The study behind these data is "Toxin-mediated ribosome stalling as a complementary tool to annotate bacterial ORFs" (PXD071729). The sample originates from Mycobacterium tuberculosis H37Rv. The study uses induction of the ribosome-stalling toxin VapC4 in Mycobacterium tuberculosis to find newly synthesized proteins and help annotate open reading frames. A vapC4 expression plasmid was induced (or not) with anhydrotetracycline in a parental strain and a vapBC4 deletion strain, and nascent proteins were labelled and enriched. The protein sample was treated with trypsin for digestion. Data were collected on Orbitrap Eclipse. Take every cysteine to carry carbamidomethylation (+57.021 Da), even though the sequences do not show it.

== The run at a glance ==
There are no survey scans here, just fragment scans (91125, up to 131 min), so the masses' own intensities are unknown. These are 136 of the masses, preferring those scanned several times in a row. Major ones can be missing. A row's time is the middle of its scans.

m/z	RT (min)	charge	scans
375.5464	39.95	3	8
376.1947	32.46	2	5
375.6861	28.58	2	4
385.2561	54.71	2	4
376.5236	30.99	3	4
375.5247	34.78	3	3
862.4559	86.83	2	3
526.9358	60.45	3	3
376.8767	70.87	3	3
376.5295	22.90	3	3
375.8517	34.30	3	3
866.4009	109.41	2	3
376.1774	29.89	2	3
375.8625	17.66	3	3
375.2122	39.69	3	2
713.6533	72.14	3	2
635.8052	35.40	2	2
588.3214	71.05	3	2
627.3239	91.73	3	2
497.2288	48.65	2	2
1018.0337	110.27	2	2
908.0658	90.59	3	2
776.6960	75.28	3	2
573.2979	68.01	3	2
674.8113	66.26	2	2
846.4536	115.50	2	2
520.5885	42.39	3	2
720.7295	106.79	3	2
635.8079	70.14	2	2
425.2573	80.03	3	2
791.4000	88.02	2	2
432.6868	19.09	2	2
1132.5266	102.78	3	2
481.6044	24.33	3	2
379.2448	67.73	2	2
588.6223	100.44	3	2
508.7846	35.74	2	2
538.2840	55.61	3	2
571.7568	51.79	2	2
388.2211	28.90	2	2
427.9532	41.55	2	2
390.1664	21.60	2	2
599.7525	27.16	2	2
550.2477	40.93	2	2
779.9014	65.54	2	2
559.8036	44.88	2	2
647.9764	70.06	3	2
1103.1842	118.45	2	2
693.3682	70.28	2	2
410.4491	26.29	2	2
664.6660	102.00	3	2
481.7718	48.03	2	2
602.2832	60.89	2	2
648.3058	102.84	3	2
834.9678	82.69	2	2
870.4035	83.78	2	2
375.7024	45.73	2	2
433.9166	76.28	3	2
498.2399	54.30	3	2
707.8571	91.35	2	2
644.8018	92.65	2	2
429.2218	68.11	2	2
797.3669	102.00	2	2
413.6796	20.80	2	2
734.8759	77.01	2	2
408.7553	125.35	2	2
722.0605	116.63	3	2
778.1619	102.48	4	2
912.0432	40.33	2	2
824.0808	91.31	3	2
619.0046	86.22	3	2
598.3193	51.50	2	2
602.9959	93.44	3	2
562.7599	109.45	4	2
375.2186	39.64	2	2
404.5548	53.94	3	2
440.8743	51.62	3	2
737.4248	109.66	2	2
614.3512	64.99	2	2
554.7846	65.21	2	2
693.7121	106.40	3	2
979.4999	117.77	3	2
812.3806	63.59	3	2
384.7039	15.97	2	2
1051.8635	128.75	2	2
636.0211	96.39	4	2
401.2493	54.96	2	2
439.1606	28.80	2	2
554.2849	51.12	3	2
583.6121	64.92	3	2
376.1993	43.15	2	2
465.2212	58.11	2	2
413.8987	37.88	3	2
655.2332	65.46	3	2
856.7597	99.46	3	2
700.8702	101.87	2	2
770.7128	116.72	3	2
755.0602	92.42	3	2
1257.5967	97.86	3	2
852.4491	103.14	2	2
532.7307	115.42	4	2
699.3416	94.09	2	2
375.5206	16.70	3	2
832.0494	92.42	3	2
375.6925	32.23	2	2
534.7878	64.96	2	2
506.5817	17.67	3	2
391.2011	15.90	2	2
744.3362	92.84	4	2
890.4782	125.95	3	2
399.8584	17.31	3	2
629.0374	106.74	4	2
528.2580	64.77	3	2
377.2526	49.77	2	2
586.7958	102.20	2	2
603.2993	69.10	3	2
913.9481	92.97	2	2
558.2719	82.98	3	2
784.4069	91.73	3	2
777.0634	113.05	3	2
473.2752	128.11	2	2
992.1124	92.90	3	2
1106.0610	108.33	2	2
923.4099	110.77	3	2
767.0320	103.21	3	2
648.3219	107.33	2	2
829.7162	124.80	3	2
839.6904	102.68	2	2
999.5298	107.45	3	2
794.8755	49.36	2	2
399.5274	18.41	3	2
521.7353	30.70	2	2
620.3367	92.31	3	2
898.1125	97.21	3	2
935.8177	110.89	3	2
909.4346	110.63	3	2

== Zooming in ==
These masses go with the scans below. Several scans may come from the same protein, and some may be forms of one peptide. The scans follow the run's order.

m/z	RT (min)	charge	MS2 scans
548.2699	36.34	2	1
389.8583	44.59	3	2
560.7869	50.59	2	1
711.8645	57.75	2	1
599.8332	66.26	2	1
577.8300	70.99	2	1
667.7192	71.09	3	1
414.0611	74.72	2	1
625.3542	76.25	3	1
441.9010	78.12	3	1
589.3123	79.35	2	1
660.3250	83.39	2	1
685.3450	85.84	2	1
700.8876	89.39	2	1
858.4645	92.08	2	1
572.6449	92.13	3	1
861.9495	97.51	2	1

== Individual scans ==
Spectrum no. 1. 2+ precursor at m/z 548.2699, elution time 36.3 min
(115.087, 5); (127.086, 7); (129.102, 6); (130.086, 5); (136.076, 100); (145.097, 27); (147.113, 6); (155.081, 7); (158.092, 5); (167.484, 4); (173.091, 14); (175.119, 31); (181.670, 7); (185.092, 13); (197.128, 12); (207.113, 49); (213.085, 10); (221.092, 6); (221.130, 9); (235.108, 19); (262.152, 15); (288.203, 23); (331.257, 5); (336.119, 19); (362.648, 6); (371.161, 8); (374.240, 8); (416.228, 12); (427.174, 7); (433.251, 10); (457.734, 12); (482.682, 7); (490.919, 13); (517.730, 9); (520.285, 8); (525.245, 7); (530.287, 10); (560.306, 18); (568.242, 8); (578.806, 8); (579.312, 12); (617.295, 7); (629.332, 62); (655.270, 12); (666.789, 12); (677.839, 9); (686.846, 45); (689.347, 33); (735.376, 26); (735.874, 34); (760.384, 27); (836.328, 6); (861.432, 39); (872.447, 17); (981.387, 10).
Call: YATAEADNIK
Estimated probability: 99%
From: PE-PGRS family protein PE25 (PE25, I6X486)
Explained peaks:
y1-H2O 129.10
y1-NH3 130.09
Y immonium 136.08
y1 147.11
a2 207.11
b2 235.11
y3 374.24
y9-H2O++ 457.73
y5 560.31
y6 689.35
y7 760.38
y8 861.43

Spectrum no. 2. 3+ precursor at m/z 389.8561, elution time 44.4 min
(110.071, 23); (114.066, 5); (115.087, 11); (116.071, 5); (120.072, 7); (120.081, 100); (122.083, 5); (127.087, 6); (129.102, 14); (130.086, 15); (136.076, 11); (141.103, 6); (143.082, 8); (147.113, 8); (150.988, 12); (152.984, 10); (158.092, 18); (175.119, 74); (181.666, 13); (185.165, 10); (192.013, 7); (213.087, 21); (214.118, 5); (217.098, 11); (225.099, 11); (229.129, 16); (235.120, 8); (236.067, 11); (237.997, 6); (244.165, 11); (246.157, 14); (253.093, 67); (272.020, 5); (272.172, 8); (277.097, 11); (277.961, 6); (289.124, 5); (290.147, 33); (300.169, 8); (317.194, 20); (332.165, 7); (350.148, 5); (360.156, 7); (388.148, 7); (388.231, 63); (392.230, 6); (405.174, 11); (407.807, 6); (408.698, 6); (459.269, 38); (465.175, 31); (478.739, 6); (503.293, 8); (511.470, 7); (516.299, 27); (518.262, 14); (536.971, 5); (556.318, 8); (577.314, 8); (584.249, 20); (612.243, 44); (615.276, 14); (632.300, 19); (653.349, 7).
Call: DHPDFPAAAAR
Estimated probability: 99%
From: Galactofuranosyltransferase GlfT2 (glfT2, O53585)
Explained peaks:
H immonium 110.07
internal AA-CO 115.09
F immonium 120.08
internal AA 143.08
y1-NH3 158.09
y1 175.12
internal PD 213.09
internal AAA 214.12
a2 225.10
y2-NH3 229.13
internal HP 235.12
y2 246.16
b2 253.09
y3-NH3 300.17
y3 317.19
b3 350.15
internal PDF 360.16
y4 388.23
y5 459.27
b4 465.18
y6 556.32
a5 584.25
b5 612.24

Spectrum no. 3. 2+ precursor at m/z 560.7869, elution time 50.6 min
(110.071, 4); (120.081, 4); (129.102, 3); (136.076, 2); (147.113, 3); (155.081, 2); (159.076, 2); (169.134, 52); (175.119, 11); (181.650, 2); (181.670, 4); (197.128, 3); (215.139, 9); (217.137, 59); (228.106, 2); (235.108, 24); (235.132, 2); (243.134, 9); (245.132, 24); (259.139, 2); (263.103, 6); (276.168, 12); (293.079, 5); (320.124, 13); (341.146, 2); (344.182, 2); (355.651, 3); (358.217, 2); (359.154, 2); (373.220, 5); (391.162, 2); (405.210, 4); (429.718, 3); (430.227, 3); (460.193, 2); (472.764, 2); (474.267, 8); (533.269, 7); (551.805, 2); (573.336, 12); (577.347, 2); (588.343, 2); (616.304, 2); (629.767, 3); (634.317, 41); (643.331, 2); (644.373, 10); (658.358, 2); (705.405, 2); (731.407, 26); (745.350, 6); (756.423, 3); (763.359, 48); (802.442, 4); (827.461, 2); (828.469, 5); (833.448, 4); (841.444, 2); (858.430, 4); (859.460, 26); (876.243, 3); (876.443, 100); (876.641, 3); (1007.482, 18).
Call: LMLETQETR
Estimated probability: 99%
From: Ribonuclease E (rne, P71905)
Explained peaks:
y1 175.12
internal LE-CO 215.14
a2 217.14
internal LE 243.13
b2 245.13
y2-NH3 259.14
y2 276.17
internal LET 344.18
b3 358.22
y3 405.21
y7-H2O++ 429.72
y4 533.27
y5-H2O 616.30
y5 634.32
y6-H2O 745.35
y6 763.36
y7-H2O 858.43
y7 876.44
y8 1007.48

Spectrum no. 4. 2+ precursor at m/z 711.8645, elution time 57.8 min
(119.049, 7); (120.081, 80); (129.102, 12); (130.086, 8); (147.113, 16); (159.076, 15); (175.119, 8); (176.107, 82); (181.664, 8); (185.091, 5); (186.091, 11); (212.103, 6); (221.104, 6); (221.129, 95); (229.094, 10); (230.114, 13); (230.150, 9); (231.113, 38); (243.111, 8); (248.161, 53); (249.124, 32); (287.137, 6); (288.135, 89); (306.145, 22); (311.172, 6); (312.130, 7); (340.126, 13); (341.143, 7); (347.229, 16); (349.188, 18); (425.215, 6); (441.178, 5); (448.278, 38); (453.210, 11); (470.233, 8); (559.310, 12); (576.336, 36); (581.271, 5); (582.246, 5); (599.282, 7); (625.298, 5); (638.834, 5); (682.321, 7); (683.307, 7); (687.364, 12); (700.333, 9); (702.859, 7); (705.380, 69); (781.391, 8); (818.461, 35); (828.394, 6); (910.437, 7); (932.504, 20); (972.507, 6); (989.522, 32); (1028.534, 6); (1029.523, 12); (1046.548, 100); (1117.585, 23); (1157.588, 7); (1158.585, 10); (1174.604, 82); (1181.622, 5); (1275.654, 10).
Call: FTGAGGNLEQTVTK
Estimated probability: 99%
From: Ribonuclease E (rne, P71905)
Explained peaks:
F immonium 120.08
y1-H2O 129.10
y1-NH3 130.09
y1 147.11
internal TG 159.08
internal QT-H2O 212.10
a2 221.13
internal GGN 229.09
internal QT 230.11
y2-H2O 230.15
b2-H2O 231.11
internal GAGG 243.11
y2 248.16
b2 249.12
internal TGAG 287.14
b3-H2O 288.14
b3 306.15
y3 347.23
y4 448.28
y5-NH3 559.31
y5 576.34
y6-H2O 687.36
precursor-H2O++ 702.86
y6 705.38
y7 818.46
y8 932.50
y9-NH3 972.51
y9 989.52
y10-H2O 1028.53
y10-NH3 1029.52
y10 1046.55
y11 1117.59
y12-NH3 1157.59
y12-NH3 isotope 1158.59
y12 1174.60
y13 1275.65

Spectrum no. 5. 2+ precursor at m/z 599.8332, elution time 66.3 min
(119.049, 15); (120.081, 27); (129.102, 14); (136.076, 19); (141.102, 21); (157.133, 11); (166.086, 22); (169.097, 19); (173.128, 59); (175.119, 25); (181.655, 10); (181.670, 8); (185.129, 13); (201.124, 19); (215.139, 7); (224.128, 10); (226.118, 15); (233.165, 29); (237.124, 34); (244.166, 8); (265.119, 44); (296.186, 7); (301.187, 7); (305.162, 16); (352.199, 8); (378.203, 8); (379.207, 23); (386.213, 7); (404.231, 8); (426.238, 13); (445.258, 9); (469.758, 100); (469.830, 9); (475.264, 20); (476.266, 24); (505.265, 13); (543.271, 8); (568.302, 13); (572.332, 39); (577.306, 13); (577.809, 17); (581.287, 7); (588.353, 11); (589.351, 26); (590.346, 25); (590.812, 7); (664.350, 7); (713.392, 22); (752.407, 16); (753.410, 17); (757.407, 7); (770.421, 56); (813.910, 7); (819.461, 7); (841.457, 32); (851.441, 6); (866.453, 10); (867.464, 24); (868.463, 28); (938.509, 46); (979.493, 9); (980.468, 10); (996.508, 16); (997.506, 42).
Call: FIPAGPSGSPLR
Estimated probability: 90%
From: Cobalamin biosynthesis protein CobN (cobN, O53498)
Explained peaks:
F immonium 120.08
y1 175.12
internal PAG 226.12
a2 233.17
y10++ 469.76
y7 713.39
y8-H2O 752.41
y8 770.42
y9 841.46
y10 938.51

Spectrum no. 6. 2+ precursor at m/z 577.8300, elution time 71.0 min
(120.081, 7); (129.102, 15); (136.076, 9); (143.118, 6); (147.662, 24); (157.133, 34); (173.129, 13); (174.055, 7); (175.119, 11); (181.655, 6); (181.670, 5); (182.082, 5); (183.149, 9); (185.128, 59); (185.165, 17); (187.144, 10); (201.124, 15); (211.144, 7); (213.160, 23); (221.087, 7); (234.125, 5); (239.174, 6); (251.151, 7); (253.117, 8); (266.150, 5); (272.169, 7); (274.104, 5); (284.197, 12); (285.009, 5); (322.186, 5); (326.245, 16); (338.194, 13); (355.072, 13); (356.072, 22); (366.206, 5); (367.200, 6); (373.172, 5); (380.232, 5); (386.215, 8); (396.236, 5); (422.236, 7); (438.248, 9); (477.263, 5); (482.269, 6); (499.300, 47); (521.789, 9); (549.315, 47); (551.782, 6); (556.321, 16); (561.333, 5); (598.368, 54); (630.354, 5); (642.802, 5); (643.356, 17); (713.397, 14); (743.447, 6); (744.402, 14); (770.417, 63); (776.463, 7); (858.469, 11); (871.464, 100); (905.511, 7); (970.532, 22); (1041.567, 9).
Call: LAVTGDVPNLR
Estimated probability: 99%
From: Lipoprotein LprA (lprA, P9WK55)
Explained peaks:
a2 157.13
internal VT-CO 173.13
y1 175.12
b2 185.13
internal VT 201.12
internal TGD 274.10
b3 284.20
internal VTGD 373.17
y4-NH3 482.27
y4 499.30
y5 598.37
y6 713.40
y7 770.42
y8 871.46
y9 970.53
y10 1041.57

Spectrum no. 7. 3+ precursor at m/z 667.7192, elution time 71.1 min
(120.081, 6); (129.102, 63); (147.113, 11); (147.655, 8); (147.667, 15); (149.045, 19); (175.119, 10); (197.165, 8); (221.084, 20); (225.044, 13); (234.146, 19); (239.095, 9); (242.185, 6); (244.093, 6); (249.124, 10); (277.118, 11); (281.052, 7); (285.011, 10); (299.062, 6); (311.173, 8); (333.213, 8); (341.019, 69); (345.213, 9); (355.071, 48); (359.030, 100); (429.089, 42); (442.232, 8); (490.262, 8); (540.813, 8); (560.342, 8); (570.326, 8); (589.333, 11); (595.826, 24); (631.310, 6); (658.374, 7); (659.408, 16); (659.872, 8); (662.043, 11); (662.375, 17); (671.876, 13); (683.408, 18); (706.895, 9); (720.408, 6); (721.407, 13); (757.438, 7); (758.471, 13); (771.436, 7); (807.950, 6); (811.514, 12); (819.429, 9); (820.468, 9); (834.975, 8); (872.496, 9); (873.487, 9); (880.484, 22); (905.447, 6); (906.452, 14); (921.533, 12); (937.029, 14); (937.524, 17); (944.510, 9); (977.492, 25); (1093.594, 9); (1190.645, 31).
Call: KIEQALKPGDYVVVQVSK
Estimated probability: 99%
From: Ribonuclease E (rne, P71905)
Explained peaks:
y1-H2O 129.10
y1 147.11
y2 234.15
b2 242.19
y3 333.21
internal IEQA 442.23
b10++ 540.81
y5 560.34
b5 570.33
y11++ 595.83
internal PGDYVV 631.31
y6 659.41
y12++ 659.87
precursor-NH3+++ 662.04
precursor-NH3+++ isotope 662.38
b12++ 671.88
b6 683.41
b13++ 721.41
y7 758.47
b7 811.51
b15++ 834.98
y16++ 880.48
y8 921.53
y17++ 937.03
y17++ isotope 937.52
y10 1093.59
y11 1190.65

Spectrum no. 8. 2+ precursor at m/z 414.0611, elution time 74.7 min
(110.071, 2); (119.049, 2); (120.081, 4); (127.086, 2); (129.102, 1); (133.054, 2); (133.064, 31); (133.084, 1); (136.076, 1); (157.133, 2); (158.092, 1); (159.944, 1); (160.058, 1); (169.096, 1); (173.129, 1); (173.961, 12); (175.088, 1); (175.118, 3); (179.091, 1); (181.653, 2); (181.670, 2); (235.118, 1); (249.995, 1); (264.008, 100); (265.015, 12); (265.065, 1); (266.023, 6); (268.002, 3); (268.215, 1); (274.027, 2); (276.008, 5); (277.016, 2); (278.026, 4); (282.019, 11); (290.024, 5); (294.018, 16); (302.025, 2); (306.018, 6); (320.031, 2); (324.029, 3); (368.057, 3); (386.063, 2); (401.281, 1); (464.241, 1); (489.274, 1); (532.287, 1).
Call: unidentified

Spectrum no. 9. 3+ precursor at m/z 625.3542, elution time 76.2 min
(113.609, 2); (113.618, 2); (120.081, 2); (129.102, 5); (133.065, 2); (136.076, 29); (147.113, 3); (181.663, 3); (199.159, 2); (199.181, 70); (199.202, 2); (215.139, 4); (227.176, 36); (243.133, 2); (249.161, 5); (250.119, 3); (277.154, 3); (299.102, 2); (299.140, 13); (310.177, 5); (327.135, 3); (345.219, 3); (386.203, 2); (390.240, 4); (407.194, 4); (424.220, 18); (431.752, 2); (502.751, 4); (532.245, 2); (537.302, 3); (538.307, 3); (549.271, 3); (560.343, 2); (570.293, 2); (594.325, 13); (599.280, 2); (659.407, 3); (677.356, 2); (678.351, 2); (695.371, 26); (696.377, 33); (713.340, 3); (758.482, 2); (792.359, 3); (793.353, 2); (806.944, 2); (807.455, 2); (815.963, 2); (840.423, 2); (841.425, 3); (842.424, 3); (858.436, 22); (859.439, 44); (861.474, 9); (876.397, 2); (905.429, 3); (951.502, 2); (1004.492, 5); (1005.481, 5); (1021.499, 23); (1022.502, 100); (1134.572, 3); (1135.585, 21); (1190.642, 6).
Call: IEQALKPGDYVVVQVSK at M+1
Estimated probability: 80%
Other possibilities: another sequence or form (prob. 20%)
From: Ribonuclease E (rne, P71905), if the peptide is right
Explained peaks:
y1-H2O 129.10
Y immonium 136.08
y1 147.11
a2 215.14
b2 243.13
b4-H2O 424.22
b5-H2O 537.30
b5-H2O isotope 538.31
y5 560.34
y6 659.41
y7 758.48
y15-NH3++ 807.46
y15++ 815.96
y11 1190.64

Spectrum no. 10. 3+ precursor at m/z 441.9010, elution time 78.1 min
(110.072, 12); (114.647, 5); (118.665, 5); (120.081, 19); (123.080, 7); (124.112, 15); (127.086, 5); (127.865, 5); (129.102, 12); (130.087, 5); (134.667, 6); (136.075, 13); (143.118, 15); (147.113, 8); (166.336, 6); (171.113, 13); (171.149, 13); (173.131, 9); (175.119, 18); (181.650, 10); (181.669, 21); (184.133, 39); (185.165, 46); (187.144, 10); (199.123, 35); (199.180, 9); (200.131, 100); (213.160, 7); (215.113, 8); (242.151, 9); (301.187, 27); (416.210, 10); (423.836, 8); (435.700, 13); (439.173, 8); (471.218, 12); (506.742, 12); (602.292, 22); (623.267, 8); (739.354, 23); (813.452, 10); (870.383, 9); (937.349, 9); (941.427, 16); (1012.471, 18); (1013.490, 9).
Call: LVVAAMHWDGPK
Estimated probability: 99%
From: Galactofuranosyltransferase GlfT2 (glfT2, O53585)
Explained peaks:
H immonium 110.07
y1-H2O 129.10
y1-NH3 130.09
y1 147.11
a2 185.17
b2 213.16
internal VAA 242.15
y3 301.19
y4 416.21
y7++ 435.70
internal HWD 439.17
y8++ 471.22
y9++ 506.74
y5 602.29
y6 739.35
y7 870.38
y8 941.43
y9 1012.47

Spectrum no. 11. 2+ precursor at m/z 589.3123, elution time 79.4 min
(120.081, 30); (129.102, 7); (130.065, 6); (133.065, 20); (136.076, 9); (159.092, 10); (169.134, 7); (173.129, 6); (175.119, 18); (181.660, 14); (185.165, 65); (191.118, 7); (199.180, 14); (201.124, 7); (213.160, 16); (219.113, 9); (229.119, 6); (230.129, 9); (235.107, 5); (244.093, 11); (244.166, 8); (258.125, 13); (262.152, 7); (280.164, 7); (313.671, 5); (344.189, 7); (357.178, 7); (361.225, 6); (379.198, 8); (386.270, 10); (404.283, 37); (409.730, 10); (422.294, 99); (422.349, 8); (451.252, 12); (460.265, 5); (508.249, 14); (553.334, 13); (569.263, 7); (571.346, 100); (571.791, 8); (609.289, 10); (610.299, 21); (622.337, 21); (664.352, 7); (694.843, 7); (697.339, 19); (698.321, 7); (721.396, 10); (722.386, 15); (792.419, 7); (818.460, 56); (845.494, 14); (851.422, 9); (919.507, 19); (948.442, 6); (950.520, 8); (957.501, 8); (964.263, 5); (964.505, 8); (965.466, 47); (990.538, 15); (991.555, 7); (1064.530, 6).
Call: no peptide assigned

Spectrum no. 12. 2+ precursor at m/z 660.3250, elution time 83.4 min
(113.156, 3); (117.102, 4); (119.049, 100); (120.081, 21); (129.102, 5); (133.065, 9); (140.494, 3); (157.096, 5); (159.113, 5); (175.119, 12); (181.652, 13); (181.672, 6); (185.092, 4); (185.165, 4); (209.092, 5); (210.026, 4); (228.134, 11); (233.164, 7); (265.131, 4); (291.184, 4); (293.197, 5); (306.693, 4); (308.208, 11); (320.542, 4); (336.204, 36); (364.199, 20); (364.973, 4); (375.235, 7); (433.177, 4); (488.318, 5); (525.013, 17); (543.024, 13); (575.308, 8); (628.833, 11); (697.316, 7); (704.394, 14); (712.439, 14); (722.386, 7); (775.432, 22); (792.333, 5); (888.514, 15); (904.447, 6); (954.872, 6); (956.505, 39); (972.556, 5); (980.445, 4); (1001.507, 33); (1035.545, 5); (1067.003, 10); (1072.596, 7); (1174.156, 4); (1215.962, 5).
Call: no peptide assigned
Part of the spectrum fits: SPTM(+15.99)LATDLSLR (2+, m/z 660.85): y1 175.12, b2 185.09, y3 375.24, b4 433.18, y4 488.32, y6 704.39, y7 775.43, y8 888.51, y9 1035.55

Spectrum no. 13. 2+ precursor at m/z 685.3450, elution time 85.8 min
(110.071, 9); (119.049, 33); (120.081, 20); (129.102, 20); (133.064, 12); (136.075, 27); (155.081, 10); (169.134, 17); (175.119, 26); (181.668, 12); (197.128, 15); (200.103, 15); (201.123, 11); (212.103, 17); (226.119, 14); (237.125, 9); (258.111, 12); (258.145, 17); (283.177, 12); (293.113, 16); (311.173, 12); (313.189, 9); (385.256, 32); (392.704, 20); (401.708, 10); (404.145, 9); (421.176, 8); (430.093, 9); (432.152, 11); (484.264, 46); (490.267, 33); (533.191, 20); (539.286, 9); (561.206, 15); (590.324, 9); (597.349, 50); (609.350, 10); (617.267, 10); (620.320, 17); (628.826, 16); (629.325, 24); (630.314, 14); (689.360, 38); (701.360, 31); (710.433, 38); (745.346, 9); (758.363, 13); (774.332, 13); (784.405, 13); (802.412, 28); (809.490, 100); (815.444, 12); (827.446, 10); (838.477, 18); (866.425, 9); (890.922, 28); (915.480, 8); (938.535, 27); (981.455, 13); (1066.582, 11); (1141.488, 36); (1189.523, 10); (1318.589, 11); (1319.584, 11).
Call: DGMQEPLVDPLR
Estimated probability: 90%
From: Transcriptional regulatory protein (Rv0818, O53830)
Explained peaks:
y1 175.12
y3 385.26
b4 432.15
b5 561.21
y10-H2O++ 590.32
y7 809.49
y8 938.54
y9 1066.58

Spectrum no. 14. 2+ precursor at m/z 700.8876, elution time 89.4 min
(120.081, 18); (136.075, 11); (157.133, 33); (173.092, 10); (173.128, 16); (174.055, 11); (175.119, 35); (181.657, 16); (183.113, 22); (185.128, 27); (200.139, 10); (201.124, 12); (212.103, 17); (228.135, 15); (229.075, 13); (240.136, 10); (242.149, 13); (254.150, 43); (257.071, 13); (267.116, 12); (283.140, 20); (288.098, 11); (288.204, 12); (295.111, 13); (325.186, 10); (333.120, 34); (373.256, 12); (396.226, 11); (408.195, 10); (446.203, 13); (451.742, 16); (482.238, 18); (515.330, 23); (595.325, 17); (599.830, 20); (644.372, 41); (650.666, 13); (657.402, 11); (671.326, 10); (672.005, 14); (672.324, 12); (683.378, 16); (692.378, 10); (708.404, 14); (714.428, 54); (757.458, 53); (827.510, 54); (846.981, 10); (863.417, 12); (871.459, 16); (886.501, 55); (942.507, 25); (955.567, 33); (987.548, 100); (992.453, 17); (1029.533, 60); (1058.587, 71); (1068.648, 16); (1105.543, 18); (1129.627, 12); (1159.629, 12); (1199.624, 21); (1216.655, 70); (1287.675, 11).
Call: LAGTATEIEQVLR
Estimated probability: 99%
From: Cobalamin biosynthesis protein CobN (cobN, O53498)
Explained peaks:
a2 157.13
internal TA 173.09
y1 175.12
b2 185.13
internal QV-CO 200.14
internal QV 228.14
b3 242.15
y2 288.20
b4-H2O 325.19
b5-H2O 396.23
y4 515.33
y11-H2O++ 599.83
y5 644.37
precursor-NH3++ 692.38
y6 757.46
y7 886.50
y8 987.55
y9 1058.59
y10 1159.63
y11-NH3 1199.62
y11 1216.66
y12 1287.68
Looks chimeric with: VTAVSAYLISYGR (2+, m/z 700.38): b2 201.12, y4 482.24, y6 708.40, y8 942.51, y9 1029.53

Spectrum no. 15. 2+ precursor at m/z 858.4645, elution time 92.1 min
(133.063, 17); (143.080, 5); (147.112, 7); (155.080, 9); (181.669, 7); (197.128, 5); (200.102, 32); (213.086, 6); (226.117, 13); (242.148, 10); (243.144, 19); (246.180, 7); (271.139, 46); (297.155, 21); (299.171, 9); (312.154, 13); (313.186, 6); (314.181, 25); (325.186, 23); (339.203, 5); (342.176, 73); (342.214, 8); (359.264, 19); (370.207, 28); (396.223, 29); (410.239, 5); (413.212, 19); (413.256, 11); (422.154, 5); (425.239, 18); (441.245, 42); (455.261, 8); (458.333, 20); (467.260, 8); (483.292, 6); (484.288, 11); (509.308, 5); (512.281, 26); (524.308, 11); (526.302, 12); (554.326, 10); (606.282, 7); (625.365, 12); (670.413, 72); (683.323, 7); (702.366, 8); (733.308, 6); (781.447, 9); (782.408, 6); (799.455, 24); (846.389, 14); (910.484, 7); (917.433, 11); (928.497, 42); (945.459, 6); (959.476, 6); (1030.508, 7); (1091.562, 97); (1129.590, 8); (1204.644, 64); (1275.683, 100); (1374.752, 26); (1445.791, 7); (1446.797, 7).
Call: AAGAAVALYEEPDVLVK
Estimated probability: 99%
From: Ribonuclease E (rne, P71905)
Explained peaks:
b2 143.08
y1 147.11
b3 200.10
internal PD 213.09
internal AAV 242.15
a4 243.14
y2 246.18
b4 271.14
internal GAAV 299.17
internal PDV 312.15
internal AAVA 313.19
a5 314.18
b5 342.18
y3 359.26
internal YEE 422.15
internal PDVL 425.24
b6 441.25
y4 458.33
a7 484.29
b7 512.28
internal PDVLV 524.31
b8 625.37
y6 670.41
y7-H2O 781.45
y7 799.46
y8-H2O 910.48
y8 928.50
y9 1091.56
y10 1204.64
y11 1275.68
y12 1374.75
y13 1445.79
y13 isotope 1446.80

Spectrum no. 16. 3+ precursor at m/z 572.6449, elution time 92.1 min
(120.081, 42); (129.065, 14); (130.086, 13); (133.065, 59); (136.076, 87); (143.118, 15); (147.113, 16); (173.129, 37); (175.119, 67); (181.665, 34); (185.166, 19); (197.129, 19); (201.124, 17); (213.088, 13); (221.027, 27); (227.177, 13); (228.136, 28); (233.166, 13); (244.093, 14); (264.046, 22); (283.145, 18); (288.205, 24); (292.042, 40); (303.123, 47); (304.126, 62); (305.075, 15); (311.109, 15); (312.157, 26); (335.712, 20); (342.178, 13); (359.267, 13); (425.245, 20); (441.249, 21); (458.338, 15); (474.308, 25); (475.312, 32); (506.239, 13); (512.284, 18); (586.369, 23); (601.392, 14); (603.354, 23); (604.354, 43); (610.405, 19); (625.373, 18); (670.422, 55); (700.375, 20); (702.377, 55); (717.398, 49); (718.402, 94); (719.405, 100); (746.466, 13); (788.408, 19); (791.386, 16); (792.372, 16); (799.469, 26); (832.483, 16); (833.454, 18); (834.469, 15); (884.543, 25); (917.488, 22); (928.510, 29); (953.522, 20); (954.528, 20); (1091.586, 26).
Same neutral mass as scan 15, in a different charge state and at about the same time. The peaks in common include scan 15's b8, y1, y3, y4, y6, y7, y8 and y9.
Call: AAGAAVALYEEPDVLVK
Estimated probability: 99%
From: Ribonuclease E (rne, P71905)
Explained peaks:
y1-NH3 130.09
Y immonium 136.08
y1 147.11
internal PDV 312.16
y6++ 335.71
b5 342.18
y3 359.27
internal PDVL 425.25
b6 441.25
y4 458.34
b7 512.28
b8 625.37
y6 670.42
y7 799.47
b10 917.49
y8 928.51
y9 1091.59

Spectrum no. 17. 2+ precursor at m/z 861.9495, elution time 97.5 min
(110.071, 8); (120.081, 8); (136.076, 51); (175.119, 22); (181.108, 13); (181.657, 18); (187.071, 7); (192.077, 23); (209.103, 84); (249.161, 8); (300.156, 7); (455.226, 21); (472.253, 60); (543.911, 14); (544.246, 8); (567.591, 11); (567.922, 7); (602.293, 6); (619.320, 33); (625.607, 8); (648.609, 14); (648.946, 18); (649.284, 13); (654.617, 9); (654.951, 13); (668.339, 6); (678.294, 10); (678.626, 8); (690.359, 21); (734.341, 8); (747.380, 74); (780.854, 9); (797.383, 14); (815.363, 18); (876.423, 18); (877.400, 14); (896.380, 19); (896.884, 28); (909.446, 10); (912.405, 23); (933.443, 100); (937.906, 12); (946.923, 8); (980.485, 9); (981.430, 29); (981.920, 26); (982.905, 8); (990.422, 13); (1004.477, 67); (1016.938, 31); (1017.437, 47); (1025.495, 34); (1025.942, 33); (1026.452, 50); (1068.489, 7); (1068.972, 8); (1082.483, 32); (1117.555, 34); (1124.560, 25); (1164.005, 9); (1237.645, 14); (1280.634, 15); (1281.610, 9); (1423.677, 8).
Call: VSLGELVIDEGTYTAR
Estimated probability: 90%
From: Transcriptional regulatory protein (Rv0818, O53830)
Explained peaks:
Y immonium 136.08
y1 175.12
y11++ 619.32
y6 668.34
y7 797.38
y8 912.41
y9 1025.50
y10 1124.56
y11 1237.65
Looks chimeric with: AHPDAELFVHPECGCATSALYLAGEGAFPAER (4+, m/z 861.65): b2 209.10, y4 472.25, y6 690.36, y7 747.38, y8 876.42, y9 933.44, b9 980.49, y10 1004.48, y12 1280.63

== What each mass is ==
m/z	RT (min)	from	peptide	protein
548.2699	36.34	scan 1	YATAEADNIK	PE25
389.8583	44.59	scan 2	DHPDFPAAAAR	glfT2
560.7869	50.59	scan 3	LMLETQETR	rne
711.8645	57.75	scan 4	FTGAGGNLEQTVTK	rne
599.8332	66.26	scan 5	FIPAGPSGSPLR	cobN
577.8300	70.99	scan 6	LAVTGDVPNLR	lprA
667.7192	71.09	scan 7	KIEQALKPGDYVVVQVSK	rne
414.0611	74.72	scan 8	unknown	-
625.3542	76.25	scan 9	IEQALKPGDYVVVQVSK at M+1 (uncertain)	rne, if the peptide is right
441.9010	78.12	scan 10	LVVAAMHWDGPK	glfT2
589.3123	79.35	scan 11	unknown	-
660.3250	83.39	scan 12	unknown	-
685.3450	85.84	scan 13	DGMQEPLVDPLR	Transcriptional regulatory protein (O53830)
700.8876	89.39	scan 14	LAGTATEIEQVLR	cobN
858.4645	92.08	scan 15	AAGAAVALYEEPDVLVK	rne
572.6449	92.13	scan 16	AAGAAVALYEEPDVLVK	rne
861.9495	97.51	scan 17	VSLGELVIDEGTYTAR	Transcriptional regulatory protein (O53830)

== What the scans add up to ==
- Scans 2 and 10: 2 peptides of Galactofuranosyltransferase GlfT2 (glfT2, O53585). These scans cover residues 207-217 and 418-429 of its 637 residues.
- Scans 3, 4, 7, 15 and 16: 4 peptides of Ribonuclease E (rne, P71905). These scans cover residues 96-104, 423-440, 537-553 and 653-666 of its 953 residues. Scan 9 may belong here too.
- Scans 5 and 14: 2 peptides of Cobalamin biosynthesis protein CobN (cobN, O53498). These scans cover residues 765-777 and 783-794 of its 1194 residues.
- Scans 13 and 17: 2 peptides of Transcriptional regulatory protein (Rv0818, O53830). These scans cover residues 127-142 and 242-253 of its 255 residues.